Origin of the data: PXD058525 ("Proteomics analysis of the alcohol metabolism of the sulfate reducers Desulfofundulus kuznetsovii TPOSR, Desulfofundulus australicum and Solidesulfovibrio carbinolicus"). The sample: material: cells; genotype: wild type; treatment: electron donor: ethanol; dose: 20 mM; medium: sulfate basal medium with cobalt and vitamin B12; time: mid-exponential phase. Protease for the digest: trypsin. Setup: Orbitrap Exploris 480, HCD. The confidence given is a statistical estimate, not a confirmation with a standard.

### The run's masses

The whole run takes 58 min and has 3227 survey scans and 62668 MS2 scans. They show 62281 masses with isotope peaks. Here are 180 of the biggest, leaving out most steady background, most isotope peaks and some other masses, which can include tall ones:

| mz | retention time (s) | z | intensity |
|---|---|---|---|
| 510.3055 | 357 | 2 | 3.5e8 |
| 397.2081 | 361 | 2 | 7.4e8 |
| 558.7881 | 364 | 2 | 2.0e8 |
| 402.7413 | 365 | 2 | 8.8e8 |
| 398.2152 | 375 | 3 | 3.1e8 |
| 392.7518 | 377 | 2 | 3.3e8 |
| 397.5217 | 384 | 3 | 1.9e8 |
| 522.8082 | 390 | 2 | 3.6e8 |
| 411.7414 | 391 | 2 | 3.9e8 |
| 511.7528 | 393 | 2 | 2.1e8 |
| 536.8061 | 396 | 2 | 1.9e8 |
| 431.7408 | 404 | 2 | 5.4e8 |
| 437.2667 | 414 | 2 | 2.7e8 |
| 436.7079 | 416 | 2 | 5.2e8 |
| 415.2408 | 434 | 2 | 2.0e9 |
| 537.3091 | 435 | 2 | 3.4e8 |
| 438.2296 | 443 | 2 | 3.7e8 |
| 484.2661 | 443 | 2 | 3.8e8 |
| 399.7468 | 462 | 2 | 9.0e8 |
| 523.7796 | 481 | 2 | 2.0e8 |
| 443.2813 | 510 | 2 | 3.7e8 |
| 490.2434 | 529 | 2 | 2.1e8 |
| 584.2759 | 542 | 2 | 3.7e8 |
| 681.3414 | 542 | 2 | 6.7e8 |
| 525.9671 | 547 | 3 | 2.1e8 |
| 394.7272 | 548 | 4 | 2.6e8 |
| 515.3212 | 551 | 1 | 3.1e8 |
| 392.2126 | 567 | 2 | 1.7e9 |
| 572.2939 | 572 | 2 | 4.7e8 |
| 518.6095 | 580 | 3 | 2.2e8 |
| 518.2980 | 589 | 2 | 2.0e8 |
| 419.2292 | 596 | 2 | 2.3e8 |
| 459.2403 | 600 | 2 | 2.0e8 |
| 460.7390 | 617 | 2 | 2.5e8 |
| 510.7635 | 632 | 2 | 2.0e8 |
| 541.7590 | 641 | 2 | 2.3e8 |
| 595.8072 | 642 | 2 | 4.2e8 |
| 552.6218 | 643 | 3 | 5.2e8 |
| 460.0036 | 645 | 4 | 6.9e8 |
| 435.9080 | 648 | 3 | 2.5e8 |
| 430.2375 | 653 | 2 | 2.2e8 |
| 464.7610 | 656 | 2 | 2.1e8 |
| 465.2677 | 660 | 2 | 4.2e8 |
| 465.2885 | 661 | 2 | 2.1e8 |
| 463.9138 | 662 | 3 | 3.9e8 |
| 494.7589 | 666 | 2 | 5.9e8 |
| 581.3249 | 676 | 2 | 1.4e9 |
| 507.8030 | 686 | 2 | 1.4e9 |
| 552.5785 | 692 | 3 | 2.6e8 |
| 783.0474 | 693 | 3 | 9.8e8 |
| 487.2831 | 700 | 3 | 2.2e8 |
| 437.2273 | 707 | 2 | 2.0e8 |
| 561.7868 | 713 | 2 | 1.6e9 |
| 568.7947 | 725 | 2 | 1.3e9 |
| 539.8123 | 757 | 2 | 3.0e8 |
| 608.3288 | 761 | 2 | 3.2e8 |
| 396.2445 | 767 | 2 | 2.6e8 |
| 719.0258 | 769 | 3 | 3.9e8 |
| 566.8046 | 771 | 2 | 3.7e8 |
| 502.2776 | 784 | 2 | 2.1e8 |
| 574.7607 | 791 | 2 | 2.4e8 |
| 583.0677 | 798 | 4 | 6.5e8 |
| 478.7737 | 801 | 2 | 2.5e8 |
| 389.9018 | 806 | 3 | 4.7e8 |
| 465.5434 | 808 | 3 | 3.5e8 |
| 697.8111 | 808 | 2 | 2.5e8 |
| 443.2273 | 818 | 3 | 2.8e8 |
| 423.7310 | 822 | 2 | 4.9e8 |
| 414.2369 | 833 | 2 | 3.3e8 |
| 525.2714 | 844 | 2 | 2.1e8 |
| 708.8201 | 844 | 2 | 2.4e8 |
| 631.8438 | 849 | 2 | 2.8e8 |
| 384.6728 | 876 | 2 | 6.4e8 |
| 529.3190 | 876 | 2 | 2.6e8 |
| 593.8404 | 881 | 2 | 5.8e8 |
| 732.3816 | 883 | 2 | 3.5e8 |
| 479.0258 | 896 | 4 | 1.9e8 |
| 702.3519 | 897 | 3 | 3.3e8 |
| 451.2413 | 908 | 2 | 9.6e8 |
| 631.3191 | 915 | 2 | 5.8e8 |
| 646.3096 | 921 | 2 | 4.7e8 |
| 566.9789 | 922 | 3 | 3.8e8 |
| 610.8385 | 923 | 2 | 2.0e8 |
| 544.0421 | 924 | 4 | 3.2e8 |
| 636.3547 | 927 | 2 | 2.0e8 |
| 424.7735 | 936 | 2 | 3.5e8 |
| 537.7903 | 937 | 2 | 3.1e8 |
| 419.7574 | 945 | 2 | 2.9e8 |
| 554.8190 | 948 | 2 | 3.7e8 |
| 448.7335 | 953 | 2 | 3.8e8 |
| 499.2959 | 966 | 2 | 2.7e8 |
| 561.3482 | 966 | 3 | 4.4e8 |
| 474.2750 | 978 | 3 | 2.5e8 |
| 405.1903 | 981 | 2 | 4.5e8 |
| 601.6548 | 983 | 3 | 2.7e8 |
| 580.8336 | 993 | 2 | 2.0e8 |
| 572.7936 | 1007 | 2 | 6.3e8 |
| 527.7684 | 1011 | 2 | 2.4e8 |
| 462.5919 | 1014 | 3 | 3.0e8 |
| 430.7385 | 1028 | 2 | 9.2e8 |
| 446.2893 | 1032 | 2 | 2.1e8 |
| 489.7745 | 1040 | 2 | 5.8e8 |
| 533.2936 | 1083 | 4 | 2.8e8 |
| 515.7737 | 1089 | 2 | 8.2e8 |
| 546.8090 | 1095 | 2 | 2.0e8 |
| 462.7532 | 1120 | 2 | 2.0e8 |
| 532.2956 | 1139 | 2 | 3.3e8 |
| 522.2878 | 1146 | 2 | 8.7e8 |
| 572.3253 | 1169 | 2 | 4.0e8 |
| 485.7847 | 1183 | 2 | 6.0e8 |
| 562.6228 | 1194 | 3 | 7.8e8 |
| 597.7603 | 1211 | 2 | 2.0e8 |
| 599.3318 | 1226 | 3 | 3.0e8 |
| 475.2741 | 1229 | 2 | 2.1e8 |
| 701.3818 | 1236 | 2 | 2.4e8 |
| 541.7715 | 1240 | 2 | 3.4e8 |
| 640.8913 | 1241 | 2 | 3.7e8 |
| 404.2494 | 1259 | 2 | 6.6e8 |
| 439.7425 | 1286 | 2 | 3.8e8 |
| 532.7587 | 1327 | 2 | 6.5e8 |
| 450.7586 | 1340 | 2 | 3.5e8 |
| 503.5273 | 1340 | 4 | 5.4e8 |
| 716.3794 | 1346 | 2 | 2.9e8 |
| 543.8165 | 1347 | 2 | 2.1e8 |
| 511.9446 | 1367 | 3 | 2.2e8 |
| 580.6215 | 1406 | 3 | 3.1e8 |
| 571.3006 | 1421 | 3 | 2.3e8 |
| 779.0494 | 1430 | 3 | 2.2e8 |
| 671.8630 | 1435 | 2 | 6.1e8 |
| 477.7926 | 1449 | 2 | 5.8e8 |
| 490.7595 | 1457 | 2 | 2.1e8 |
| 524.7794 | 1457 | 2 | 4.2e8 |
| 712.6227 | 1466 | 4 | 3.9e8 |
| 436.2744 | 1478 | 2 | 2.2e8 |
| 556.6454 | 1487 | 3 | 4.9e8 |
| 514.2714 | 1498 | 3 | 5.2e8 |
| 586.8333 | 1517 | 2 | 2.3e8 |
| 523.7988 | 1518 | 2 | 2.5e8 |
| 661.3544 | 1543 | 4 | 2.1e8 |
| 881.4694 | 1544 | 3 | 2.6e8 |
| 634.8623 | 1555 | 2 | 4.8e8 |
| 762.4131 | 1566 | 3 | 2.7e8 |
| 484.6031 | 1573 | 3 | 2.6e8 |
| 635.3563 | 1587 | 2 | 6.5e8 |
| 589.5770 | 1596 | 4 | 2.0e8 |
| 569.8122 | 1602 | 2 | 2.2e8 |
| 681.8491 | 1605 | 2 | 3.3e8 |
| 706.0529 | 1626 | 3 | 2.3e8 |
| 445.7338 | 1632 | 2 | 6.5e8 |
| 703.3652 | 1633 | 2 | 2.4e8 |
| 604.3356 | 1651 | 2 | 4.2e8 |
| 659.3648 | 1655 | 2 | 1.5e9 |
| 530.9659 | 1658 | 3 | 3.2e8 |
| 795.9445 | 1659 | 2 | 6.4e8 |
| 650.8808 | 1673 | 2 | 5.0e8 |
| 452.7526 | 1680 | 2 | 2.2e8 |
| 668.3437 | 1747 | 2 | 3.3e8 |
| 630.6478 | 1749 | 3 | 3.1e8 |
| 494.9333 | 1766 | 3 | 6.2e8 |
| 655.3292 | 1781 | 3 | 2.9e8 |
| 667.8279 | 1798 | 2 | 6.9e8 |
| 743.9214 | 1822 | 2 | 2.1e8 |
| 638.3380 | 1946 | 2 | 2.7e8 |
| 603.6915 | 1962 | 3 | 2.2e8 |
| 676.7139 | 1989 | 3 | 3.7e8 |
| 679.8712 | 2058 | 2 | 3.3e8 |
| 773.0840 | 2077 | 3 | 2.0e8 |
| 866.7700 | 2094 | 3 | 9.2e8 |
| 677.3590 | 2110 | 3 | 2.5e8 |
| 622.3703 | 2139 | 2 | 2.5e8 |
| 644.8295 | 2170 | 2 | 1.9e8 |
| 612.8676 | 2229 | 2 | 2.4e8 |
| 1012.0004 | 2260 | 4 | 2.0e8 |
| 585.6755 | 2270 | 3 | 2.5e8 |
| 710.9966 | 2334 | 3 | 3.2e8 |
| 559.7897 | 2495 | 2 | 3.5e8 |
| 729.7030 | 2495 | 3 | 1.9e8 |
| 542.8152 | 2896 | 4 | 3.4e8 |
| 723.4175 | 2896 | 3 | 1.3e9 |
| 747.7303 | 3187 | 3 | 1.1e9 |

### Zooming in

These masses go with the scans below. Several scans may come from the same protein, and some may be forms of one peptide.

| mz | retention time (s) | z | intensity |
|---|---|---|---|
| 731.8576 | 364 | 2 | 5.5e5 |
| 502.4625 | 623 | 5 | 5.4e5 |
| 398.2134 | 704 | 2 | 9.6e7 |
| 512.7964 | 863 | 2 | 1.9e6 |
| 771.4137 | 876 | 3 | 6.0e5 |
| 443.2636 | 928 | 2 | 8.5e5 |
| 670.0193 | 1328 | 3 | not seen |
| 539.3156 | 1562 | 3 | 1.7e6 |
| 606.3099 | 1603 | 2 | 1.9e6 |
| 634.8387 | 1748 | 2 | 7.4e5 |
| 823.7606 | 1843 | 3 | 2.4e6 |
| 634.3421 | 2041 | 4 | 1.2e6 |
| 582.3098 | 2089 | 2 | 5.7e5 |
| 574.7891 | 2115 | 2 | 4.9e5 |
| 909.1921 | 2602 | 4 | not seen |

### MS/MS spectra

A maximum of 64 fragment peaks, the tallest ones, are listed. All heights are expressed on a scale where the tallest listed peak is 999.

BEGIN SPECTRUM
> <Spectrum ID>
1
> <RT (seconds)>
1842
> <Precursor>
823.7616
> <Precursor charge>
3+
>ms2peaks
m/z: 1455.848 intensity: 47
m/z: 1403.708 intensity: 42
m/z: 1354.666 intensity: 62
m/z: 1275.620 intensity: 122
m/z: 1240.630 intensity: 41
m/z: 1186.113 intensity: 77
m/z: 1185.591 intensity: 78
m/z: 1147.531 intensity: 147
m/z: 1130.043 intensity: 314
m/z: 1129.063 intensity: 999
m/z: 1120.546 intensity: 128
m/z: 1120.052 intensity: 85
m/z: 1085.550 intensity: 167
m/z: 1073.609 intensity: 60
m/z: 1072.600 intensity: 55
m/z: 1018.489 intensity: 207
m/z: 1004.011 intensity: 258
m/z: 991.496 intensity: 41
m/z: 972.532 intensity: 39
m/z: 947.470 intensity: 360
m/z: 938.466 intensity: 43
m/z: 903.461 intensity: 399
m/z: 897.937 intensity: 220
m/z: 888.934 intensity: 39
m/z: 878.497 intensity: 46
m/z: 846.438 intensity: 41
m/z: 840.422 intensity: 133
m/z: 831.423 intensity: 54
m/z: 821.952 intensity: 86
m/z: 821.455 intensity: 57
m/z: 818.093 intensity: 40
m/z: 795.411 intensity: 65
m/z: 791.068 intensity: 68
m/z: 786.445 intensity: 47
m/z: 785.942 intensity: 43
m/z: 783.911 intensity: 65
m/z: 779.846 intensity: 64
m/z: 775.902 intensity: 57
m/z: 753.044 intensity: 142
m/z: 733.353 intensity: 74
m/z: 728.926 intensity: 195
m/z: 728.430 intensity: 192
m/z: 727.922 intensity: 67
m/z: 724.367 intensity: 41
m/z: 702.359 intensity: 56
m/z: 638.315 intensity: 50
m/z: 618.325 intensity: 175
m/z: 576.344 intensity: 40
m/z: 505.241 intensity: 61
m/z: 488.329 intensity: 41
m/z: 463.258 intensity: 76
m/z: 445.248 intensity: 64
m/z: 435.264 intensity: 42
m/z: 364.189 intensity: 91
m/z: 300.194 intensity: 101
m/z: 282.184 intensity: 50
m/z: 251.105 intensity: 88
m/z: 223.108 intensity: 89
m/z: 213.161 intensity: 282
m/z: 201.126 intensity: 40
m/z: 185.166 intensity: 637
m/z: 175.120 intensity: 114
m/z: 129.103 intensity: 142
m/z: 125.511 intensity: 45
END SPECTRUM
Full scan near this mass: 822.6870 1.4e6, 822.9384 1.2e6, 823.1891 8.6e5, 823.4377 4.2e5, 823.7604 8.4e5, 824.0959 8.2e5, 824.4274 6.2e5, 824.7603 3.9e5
Assigned peaks: -
Sequence: no peptide assigned
A peptide near this m/z would explain some peaks: VISYLVDEFKKENGIDLSQDR [z=3] - y1 (175.120); b2 (213.161); b3 (300.194); b4 (463.258); b5 (576.344); y5 (618.325); y6 (733.353); y7 (846.438)

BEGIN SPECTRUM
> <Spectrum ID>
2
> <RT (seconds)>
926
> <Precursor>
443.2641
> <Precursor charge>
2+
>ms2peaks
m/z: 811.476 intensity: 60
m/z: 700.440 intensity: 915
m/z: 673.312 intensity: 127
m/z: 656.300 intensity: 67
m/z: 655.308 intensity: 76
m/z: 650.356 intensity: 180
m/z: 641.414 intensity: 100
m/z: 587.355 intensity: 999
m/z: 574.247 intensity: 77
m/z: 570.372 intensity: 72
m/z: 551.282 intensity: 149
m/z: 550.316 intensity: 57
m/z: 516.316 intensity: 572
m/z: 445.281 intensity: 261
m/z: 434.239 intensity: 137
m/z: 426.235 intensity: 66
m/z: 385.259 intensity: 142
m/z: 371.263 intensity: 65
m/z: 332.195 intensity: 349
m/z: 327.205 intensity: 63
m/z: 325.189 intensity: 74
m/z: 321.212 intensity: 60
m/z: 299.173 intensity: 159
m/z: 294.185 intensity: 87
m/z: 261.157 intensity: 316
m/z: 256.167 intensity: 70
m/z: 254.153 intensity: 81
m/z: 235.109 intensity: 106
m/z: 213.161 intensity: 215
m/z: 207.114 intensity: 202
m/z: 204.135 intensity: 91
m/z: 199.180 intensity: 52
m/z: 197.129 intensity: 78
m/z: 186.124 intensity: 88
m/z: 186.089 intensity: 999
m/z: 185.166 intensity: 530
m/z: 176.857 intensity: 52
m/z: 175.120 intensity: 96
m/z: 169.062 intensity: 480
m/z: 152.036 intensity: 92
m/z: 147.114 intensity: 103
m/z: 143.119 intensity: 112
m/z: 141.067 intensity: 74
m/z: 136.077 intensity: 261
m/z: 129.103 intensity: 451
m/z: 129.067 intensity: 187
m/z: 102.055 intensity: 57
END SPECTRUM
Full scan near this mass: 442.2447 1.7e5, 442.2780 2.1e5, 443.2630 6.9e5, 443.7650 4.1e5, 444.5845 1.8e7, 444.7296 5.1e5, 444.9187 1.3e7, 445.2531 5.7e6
Assigned peaks: internal AG (129.067); y1-H2O (129.103); y1 (147.114); b2-NH3 (169.062); b2 (186.089); y2-H2O (186.124); y2 (204.135); internal LAA (256.167); y3 (261.157); y7^2 (294.185); b3 (299.173); internal AALA (327.205); y4 (332.195); y5 (445.281); y6 (516.316); y7 (587.355); y8 (700.440); y9-NH3 (811.476)
Sequence: GQLAALAGGK (high)
Source protein: Uncharacterized protein (C3Y92_01125, A0A4P6HFS9, Solidesulfovibrio carbinolicus)

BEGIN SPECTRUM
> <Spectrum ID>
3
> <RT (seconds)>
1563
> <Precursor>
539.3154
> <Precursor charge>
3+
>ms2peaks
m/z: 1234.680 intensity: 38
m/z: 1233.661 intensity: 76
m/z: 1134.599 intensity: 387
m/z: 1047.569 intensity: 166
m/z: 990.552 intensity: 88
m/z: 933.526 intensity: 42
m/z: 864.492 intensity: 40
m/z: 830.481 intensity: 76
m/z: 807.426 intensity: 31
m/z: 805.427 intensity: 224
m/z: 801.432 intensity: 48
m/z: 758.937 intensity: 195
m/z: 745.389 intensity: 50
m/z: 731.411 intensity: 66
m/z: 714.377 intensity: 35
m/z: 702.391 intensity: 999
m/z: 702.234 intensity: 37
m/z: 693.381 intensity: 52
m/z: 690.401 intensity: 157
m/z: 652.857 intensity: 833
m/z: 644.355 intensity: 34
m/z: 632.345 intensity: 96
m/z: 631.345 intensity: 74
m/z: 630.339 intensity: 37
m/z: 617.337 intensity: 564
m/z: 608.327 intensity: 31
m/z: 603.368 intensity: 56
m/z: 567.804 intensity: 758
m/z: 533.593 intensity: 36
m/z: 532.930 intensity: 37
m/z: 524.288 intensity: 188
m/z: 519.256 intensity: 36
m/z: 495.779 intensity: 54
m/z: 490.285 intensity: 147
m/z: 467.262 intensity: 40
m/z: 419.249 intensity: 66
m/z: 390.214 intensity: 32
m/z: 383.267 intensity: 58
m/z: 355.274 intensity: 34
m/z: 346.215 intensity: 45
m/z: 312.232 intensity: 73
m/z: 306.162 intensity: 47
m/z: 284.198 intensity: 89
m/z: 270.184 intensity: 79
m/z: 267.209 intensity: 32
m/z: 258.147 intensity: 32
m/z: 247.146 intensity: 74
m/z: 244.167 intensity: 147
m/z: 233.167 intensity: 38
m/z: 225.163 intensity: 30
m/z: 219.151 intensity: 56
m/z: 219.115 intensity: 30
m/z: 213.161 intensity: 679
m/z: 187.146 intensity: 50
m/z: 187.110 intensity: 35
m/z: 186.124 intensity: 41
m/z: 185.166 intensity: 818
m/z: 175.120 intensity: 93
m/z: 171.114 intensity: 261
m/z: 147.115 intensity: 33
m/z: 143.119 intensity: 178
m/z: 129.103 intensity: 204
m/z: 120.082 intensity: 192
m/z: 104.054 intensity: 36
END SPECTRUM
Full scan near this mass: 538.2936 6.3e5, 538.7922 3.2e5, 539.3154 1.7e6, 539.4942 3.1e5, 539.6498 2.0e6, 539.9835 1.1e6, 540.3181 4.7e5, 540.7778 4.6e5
Assigned peaks: imm M (104.054); internal VA-CO (143.119); internal VA (171.114); y1 (175.120); a2 (185.166); internal GK (186.124); internal VS (187.110); b2 (213.161); internal AVS (258.147); internal VAV (270.184); internal LVA (284.198); y2 (306.162); b3 (312.232); a4 (355.274); b4 (383.267); y3 (419.249); y8^2 (467.262); y4 (490.285); y9^2 (495.779); y10^2 (524.288); y11^2 (567.804); y5 (603.368); y12^2 (617.337); y13^2 (652.857); y6 (690.401); y14-H2O^2 (693.381); y14^2 (702.391); y15^2 (758.937); y7 (805.427); y8 (933.526); y9 (990.552); y10 (1047.569); y11 (1134.599); y12 (1233.661)
Sequence: VLVAVSGGKDSLALMR (high)
Source protein: tRNA(Ile)-lysidine synthetase (C3Y92_06855, A0A4P6HZV8, Solidesulfovibrio carbinolicus)

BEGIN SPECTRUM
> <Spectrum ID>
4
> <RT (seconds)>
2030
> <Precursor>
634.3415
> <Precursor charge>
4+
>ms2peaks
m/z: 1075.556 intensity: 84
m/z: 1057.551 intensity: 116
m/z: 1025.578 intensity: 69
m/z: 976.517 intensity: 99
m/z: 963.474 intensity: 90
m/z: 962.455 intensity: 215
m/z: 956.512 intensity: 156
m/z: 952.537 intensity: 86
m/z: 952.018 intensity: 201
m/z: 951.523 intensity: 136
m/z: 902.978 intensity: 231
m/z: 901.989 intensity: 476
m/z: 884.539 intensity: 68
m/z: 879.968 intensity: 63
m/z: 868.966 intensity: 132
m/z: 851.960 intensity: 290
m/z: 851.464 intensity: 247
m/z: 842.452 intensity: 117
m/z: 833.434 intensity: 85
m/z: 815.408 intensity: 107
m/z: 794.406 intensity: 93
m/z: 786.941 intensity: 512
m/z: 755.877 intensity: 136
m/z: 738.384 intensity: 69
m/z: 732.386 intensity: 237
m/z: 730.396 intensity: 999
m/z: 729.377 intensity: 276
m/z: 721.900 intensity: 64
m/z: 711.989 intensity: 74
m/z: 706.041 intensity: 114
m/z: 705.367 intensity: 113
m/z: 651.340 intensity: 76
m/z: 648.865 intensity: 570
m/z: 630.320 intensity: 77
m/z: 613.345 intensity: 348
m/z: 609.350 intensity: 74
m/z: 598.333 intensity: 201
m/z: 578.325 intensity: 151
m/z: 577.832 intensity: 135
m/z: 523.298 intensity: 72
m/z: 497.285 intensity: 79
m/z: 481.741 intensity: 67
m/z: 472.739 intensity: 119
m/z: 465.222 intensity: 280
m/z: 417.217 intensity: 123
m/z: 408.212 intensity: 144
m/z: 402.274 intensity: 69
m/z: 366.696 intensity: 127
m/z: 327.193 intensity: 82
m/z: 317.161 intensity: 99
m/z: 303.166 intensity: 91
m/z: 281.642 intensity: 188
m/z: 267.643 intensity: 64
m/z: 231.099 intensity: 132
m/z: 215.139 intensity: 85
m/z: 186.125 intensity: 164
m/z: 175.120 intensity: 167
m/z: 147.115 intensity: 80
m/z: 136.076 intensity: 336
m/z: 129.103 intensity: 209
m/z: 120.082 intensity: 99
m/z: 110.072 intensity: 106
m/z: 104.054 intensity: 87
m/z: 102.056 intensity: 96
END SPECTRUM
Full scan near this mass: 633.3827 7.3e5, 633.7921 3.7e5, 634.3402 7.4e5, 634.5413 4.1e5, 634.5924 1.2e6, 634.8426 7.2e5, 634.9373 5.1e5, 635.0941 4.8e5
Assigned peaks: imm E (102.056); imm H (110.072); imm F (120.082); imm Y (136.076); y1 (175.120); internal TE (231.099); b6^2 (281.642); b7^2 (317.161); b8^2 (366.696); b9-H2O^2 (408.212); b9^2 (417.217); b5 (465.222); b10-H2O^2 (472.739); b10^2 (481.741); y9^2 (577.832); y5 (609.350); y10^2 (613.345); y11^2 (648.865); y12^2 (730.396); b8 (732.386); b15-NH3^2 (755.877); y13^2 (786.941); b9-H2O (815.408); b9 (833.434); y14-H2O^2 (842.452); y14^2 (851.464); y14^2 isotope (851.960); y15^2 (901.989); y16^2 (951.523); y16^2 isotope (952.018); b11-H2O (1057.551); b11 (1075.556)
Sequence: AAHANPAVTELYAAFLERPLSHR (high)
Source protein: Iron hydrogenase (C3Y92_01375, A0A4P6HJI3, Solidesulfovibrio carbinolicus)

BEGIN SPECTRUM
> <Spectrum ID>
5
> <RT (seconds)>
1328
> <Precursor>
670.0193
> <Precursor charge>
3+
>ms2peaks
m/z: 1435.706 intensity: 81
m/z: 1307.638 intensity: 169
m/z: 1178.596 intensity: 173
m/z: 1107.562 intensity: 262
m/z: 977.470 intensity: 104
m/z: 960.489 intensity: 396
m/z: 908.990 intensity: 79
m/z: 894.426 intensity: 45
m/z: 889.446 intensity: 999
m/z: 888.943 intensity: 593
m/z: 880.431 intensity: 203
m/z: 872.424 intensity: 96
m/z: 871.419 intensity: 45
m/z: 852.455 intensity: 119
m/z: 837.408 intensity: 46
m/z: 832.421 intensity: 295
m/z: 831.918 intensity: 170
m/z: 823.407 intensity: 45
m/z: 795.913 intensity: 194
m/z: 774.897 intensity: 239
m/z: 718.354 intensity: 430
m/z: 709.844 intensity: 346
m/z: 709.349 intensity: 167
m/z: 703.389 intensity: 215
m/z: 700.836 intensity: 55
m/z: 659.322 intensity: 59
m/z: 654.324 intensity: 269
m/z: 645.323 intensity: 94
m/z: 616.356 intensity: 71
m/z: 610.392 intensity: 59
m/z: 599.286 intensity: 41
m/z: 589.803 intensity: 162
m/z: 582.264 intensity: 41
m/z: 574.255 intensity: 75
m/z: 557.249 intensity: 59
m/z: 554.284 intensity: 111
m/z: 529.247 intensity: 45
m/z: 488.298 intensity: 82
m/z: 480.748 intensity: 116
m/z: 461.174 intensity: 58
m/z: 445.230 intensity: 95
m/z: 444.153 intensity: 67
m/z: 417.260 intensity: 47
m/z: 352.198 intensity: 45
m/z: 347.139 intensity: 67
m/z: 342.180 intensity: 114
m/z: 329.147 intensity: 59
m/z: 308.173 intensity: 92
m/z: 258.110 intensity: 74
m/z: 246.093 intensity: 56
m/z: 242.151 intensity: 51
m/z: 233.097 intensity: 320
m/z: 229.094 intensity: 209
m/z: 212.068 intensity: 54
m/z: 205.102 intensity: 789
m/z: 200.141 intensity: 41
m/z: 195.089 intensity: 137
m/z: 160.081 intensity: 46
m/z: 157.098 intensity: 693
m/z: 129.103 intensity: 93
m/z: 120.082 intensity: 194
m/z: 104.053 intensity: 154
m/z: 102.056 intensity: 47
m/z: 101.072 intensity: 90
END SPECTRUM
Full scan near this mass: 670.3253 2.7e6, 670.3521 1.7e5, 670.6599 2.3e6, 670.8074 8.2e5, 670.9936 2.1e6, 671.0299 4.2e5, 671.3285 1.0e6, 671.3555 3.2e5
Assigned peaks: y10^2 (554.284); y11^2 (589.803); y12-H2O^2 (645.323); y12^2 (654.324); y13-H2O^2 (709.844); y10 (1107.562); y11 (1178.596); y12 (1307.638)
Sequence: VEVSREEALERFSAAGEK via the M+1 peak (very low)
Source protein: Threonine--tRNA ligase (thrS, A0A1M6F7E6, Desulfofundulus thermosubterraneus), if the peptide is right

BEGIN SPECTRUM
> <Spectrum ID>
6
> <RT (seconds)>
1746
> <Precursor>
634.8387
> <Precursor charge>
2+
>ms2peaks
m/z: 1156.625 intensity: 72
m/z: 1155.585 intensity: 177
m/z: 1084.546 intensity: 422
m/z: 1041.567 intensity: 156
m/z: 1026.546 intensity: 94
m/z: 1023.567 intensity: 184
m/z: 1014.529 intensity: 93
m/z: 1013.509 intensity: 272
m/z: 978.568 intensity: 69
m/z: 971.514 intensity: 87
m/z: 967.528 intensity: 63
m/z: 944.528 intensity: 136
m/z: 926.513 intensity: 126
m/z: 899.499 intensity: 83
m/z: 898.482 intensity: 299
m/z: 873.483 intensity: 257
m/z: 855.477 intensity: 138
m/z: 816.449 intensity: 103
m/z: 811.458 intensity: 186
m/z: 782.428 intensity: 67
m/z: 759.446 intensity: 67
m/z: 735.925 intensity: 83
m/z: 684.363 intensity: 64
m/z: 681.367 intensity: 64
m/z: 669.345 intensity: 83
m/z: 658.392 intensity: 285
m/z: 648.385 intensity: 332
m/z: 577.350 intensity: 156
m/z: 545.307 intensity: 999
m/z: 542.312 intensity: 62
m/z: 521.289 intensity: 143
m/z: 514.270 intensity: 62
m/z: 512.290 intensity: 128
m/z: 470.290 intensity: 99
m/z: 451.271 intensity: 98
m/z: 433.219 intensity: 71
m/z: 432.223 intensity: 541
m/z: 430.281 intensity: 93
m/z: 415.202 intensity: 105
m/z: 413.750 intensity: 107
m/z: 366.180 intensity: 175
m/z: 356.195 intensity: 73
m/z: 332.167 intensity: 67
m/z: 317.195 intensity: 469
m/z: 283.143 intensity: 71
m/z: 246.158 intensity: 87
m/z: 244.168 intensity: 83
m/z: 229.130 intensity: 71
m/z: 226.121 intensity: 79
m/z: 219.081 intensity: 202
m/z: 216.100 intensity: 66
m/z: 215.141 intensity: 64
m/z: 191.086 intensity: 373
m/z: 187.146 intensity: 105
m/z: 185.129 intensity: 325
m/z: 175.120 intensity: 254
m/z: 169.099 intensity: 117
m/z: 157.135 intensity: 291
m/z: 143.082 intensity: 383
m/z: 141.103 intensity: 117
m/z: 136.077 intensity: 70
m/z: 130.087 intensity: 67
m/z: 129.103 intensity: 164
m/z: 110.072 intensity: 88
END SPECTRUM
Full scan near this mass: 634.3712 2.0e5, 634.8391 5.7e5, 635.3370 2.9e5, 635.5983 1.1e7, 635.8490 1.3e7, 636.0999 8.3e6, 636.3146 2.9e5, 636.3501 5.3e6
Assigned peaks: imm Y (136.077); a2 (157.135); y1 (175.120); b2 (185.129); y2-NH3 (229.130); y2 (246.158); y3 (317.195); y4 (430.281); y5 (577.350); y6 (648.385); y7 (811.458); y8 (898.482); y9 (1013.509); y10 (1084.546); y11 (1155.585)
Sequence: LAADSYAFLAAR (high)
Source protein: asparagine synthase (glutamine-hydrolyzing) (asnB, A0A4P6I624, Solidesulfovibrio carbinolicus)
Probable co-eluting peptide: SMLTVHIDGKTTTIPAGGTILDAAR [z=4] - b2 (219.081); b3 (332.167); y4 (432.223); y5 (545.307); y6 (658.392); b6 (669.345); b7 (782.428); y9 (873.483)

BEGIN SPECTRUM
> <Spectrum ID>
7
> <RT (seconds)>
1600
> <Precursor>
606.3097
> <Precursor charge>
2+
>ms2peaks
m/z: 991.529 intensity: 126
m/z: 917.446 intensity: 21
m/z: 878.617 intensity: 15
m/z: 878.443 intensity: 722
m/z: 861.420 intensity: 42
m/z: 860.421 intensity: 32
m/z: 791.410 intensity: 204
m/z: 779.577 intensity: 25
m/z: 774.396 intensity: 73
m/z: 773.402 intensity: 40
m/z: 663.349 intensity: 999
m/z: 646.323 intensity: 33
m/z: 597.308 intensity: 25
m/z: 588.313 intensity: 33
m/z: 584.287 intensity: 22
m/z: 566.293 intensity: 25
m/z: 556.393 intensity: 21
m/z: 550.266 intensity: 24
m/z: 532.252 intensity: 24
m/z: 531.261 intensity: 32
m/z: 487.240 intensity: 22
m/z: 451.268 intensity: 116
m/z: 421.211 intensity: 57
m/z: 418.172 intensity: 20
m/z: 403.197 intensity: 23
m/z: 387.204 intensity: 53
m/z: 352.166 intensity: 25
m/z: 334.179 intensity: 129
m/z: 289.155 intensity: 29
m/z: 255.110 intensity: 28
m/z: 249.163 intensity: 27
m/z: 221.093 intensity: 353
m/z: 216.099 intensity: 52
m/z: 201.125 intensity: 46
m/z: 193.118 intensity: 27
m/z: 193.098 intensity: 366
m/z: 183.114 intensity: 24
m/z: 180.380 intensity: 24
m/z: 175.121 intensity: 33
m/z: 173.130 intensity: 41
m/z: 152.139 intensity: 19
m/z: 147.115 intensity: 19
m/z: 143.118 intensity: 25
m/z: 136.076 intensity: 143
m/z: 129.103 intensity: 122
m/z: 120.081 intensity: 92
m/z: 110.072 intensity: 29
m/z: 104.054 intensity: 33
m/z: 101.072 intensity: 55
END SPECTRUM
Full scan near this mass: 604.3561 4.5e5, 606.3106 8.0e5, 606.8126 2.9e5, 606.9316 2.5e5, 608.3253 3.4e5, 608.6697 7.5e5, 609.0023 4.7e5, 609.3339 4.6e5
Assigned peaks: imm Q (101.072); imm Y (136.076); internal LS-CO (173.130); internal LS-H2O (183.114); a2 (193.098); internal LS (201.125); internal SQ (216.099); b2 (221.093); b3 (334.179); y6-H2O^2 (387.204); b4-H2O (403.197); b4 (421.211); y3 (451.268); b5-H2O (531.261); b9-NH3^2 (532.252); y4 (566.293); precursor-H2O^2 (597.308); b6 (646.323); y5 (663.349); y6-H2O (773.402); y6 (791.410); y7-NH3 (861.420); y7 (878.443); b8 (917.446); y8 (991.529)
Sequence: GYLSQPDRYL (high)
Source protein: ADP-L-glycero-D-manno-heptose-6-epimerase (rfaD, A0A4P6HLI4, Solidesulfovibrio carbinolicus)

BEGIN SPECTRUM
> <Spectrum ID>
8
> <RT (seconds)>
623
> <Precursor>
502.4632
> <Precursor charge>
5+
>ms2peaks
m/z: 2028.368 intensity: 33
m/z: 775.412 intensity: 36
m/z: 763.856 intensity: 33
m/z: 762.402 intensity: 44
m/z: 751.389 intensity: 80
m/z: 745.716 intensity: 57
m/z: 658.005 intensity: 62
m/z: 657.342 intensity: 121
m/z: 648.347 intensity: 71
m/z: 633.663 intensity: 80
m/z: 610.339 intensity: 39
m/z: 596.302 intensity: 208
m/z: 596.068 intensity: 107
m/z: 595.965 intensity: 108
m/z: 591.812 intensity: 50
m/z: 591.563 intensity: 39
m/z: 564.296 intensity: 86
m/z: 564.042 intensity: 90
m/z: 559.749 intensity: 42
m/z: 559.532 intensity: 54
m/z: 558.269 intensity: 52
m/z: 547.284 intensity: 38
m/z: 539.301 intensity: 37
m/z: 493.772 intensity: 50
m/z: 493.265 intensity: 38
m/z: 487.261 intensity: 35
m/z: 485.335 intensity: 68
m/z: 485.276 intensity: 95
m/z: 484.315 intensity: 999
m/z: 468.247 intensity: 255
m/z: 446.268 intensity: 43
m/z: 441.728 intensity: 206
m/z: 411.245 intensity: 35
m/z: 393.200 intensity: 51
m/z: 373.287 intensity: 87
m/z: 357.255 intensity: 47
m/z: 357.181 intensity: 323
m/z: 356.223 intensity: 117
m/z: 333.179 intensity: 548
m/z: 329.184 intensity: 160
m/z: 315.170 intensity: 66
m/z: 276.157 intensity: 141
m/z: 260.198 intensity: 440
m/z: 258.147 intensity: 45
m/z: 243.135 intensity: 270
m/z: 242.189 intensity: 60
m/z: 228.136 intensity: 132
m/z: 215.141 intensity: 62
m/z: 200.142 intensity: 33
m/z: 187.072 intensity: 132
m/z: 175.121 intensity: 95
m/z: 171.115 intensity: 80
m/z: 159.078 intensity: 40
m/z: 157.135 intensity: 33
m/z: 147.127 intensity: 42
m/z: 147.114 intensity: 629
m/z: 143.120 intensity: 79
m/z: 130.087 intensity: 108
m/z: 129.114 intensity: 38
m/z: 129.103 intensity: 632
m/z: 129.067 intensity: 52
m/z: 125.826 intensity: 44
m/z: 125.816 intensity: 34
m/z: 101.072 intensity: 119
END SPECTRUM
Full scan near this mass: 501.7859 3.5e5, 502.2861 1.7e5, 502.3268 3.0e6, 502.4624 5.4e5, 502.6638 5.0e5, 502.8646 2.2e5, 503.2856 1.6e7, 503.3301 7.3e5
Assigned peaks: -
Sequence: no confident match

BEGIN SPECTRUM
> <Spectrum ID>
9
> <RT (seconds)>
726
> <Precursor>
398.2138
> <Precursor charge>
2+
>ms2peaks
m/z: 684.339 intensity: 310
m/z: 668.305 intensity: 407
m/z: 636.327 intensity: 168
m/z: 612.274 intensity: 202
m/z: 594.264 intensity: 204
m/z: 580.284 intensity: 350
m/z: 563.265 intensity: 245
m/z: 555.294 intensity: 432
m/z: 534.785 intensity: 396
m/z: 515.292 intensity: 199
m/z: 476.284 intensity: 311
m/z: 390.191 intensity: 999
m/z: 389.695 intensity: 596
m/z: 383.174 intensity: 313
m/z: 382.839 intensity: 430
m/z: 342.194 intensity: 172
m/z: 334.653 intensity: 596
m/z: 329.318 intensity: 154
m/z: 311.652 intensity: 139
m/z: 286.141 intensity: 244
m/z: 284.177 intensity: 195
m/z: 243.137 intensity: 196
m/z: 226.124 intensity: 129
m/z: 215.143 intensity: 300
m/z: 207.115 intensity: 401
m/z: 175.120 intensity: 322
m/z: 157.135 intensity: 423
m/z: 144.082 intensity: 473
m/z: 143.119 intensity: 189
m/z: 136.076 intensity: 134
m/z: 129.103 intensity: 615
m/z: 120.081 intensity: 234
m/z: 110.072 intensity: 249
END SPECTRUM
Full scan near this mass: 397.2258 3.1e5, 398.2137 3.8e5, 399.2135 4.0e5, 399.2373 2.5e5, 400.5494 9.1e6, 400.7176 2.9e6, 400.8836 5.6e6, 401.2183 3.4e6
Assigned peaks: -
Sequence: no reliable match

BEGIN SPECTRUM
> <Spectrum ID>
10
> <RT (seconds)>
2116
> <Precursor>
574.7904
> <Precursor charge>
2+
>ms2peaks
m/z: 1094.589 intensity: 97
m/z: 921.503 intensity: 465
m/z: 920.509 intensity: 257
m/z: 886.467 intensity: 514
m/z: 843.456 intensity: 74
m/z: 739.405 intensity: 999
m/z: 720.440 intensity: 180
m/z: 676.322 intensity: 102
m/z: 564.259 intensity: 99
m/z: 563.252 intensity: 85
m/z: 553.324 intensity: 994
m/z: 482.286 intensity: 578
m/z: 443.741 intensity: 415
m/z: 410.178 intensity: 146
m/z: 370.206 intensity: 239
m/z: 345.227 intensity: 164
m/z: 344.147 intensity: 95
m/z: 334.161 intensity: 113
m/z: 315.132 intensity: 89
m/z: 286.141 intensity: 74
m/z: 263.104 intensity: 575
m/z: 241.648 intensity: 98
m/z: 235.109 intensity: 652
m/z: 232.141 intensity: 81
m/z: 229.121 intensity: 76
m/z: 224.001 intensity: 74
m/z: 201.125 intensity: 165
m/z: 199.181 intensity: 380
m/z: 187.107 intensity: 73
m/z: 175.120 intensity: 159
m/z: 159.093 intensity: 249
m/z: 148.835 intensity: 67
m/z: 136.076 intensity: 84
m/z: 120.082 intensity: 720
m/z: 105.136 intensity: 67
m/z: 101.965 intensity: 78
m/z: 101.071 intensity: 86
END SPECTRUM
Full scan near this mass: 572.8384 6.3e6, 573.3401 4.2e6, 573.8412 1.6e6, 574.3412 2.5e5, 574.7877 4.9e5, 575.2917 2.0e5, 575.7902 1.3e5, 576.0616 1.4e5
Assigned peaks: imm F (120.082); imm W (159.093); y1 (175.120); y2 (232.141); a2 (235.109); y4^2 (241.648); b2 (263.104); y3 (345.227); y6^2 (370.206); b3 (410.178); y7^2 (443.741); y4 (482.286); y5 (553.324); y6 (739.405); y7 (886.467)
Sequence: DFFWAHLGR (high)
Source protein: asparagine synthase (glutamine-hydrolyzing) (asnB, A0A4P6I624, Solidesulfovibrio carbinolicus)

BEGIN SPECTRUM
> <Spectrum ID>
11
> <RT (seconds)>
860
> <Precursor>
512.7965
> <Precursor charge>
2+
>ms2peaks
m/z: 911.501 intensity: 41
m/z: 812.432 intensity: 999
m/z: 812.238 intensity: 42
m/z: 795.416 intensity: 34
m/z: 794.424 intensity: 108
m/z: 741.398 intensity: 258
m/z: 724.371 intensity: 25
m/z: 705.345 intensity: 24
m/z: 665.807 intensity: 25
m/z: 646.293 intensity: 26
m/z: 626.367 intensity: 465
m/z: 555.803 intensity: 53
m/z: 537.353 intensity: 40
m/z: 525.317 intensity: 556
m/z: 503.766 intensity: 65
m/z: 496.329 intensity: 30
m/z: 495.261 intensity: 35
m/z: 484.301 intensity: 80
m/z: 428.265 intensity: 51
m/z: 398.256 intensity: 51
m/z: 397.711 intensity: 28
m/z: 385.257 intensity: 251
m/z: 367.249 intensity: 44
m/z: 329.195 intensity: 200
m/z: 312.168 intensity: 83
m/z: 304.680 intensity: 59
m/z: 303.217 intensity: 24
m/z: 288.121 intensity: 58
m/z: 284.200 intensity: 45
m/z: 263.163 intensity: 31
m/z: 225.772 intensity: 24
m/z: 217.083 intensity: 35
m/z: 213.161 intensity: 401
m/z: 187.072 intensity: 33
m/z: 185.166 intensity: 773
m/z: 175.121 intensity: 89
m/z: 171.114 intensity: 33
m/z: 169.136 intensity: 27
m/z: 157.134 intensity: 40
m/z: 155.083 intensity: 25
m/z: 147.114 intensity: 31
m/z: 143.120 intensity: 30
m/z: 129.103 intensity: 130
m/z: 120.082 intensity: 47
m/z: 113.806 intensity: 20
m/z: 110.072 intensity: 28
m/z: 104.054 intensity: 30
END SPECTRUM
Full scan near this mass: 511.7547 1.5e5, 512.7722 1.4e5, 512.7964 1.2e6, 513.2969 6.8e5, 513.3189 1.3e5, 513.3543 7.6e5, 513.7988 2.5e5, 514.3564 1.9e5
Assigned peaks: internal VA-CO (143.120); internal PG (155.083); internal VA (171.114); y1 (175.121); a2 (185.166); internal AD (187.072); b2 (213.161); internal DT (217.083); y5^2 (263.163); b3 (284.200); internal ADT (288.121); y6-H2O^2 (304.680); y3-NH3 (312.168); y3 (329.195); y8-H2O^2 (397.711); y4 (428.265); y5 (525.317); y6 (626.367); y7-NH3 (724.371); y7 (741.398); y8-H2O (794.424); y8 (812.432); y9 (911.501)
Sequence: LVADTPVPGR (high)
Source protein: Uncharacterized protein (C3Y92_01125, A0A4P6HFS9, Solidesulfovibrio carbinolicus)

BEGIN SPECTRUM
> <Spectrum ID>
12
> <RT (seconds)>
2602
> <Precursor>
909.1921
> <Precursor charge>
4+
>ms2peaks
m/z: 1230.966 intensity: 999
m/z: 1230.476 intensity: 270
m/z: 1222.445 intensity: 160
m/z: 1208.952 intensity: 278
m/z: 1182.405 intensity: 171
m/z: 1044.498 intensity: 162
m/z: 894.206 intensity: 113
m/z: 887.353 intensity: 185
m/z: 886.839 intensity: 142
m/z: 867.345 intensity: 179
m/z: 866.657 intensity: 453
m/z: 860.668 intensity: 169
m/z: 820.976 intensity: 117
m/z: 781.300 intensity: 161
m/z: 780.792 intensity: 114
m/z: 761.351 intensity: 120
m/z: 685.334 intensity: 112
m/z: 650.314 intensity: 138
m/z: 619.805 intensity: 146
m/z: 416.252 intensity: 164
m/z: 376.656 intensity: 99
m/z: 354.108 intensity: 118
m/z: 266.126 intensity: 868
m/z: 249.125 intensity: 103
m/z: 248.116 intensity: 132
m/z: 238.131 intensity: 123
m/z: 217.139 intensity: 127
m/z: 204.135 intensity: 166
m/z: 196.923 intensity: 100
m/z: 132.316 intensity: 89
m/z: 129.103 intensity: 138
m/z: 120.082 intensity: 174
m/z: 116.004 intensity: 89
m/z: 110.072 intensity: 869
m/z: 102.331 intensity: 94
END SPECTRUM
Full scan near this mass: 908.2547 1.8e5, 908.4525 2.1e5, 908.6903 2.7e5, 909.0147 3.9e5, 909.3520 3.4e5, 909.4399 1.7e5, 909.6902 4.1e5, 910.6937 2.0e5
Assigned peaks: -
Sequence: no peptide assigned

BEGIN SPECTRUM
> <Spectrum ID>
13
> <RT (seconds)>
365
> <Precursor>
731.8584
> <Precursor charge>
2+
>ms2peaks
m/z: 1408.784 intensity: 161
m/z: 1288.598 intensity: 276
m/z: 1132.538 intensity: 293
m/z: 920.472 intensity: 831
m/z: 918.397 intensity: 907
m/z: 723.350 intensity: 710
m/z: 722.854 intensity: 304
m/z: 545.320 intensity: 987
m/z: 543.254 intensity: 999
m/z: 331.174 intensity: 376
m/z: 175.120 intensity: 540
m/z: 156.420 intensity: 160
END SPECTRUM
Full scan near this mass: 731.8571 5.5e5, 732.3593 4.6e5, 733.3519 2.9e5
Assigned peaks: y1 (175.120); b3 (331.174); b5 (543.254); y5 (545.320); precursor-H2O^2 (722.854); precursor-NH3^2 (723.350); b8 (918.397); y8 (920.472); y10 (1132.538); b12 (1288.598)
Sequence: SSRPDYPDGGQKR (fairly high)
Source protein: ADP-L-glycero-D-manno-heptose-6-epimerase (rfaD, A0A4P6HLI4, Solidesulfovibrio carbinolicus)

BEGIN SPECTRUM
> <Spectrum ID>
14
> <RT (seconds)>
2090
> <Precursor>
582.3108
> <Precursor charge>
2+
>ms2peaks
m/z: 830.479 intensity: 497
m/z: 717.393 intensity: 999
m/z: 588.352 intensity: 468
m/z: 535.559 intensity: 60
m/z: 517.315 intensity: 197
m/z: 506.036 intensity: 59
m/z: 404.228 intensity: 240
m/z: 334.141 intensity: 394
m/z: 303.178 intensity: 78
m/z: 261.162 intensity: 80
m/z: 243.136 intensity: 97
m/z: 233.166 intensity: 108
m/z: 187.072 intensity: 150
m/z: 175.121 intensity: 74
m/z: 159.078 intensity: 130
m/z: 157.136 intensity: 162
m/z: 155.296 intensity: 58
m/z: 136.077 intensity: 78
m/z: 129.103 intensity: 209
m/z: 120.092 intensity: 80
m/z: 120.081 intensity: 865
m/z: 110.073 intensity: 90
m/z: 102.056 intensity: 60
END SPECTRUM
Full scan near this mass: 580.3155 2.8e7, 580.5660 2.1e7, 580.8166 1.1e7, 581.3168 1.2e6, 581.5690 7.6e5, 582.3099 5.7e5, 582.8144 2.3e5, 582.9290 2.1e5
Assigned peaks: imm E (102.056); imm F (120.081); a2 (159.078); y1 (175.121); b2 (187.072); internal FL-CO (233.166); internal LE (243.136); internal FL (261.162); y3 (303.178); b3 (334.141); y4 (404.228); y5 (517.315); y6 (588.352); y7 (717.393); y8 (830.479)
Sequence: DAFLEAITGAR (high)
Source protein: ADP-L-glycero-D-manno-heptose-6-epimerase (rfaD, A0A4P6HLI4, Solidesulfovibrio carbinolicus)

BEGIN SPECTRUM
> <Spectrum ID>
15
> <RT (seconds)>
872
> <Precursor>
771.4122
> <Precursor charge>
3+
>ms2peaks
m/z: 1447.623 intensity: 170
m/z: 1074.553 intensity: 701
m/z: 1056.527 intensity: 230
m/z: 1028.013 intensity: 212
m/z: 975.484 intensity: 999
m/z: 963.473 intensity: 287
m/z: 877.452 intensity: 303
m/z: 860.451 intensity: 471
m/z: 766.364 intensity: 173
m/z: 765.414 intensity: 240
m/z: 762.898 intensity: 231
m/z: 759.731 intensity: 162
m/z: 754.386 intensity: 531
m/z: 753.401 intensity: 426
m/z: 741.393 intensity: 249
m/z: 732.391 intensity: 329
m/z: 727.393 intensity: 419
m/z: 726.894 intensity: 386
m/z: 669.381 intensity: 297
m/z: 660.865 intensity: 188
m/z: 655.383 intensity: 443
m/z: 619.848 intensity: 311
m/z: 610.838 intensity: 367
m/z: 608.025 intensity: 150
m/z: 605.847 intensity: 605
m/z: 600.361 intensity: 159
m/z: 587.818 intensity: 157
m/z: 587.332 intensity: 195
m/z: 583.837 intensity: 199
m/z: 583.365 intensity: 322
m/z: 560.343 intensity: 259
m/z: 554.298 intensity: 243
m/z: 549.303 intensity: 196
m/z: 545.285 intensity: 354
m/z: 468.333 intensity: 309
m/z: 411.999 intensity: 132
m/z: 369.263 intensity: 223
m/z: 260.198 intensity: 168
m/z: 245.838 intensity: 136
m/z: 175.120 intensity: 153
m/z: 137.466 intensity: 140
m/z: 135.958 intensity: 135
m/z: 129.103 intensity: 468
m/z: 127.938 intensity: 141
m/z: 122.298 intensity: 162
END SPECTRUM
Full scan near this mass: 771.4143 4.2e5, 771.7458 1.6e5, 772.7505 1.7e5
Assigned peaks: -
Sequence: none found

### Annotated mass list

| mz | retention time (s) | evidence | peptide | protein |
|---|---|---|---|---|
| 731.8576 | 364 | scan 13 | SSRPDYPDGGQKR | rfaD |
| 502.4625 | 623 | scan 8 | no label | - |
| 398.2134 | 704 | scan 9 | no label | - |
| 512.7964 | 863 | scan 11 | LVADTPVPGR | Uncharacterized protein (A0A4P6HFS9) |
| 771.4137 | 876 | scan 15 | no label | - |
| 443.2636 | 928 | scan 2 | GQLAALAGGK | Uncharacterized protein (A0A4P6HFS9) |
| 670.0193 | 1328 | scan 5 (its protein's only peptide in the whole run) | VEVSREEALERFSAAGEK via the M+1 peak (only a guess) | thrS, if the peptide is right (rests on one peptide) |
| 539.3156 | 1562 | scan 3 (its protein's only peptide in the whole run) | VLVAVSGGKDSLALMR | tRNA(Ile)-lysidine synthetase (A0A4P6HZV8) (rests on one peptide) |
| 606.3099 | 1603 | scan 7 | GYLSQPDRYL | rfaD |
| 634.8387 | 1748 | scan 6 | LAADSYAFLAAR | asnB |
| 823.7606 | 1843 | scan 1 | no label | - |
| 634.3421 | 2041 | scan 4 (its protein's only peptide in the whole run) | AAHANPAVTELYAAFLERPLSHR | Iron hydrogenase (A0A4P6HJI3) (rests on one peptide) |
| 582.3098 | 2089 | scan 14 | DAFLEAITGAR | rfaD |
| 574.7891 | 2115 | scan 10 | DFFWAHLGR | asnB |
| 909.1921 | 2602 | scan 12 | no label | - |

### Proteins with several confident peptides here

- Scans 2 and 11: 2 peptides of Uncharacterized protein (C3Y92_01125, A0A4P6HFS9, Solidesulfovibrio carbinolicus). These scans cover residues 840-849 and 1011-1020 of its 1230 residues.
- Scans 6 and 10: 2 peptides of asparagine synthase (glutamine-hydrolyzing) (asnB, A0A4P6I624, Solidesulfovibrio carbinolicus). These scans cover residues 443-451 and 562-573 of its 613 residues.
- Scans 7, 13 and 14: 3 peptides of ADP-L-glycero-D-manno-heptose-6-epimerase (rfaD, A0A4P6HLI4, Solidesulfovibrio carbinolicus). These scans cover residues 54-64, 204-216 and 314-323 of its 323 residues.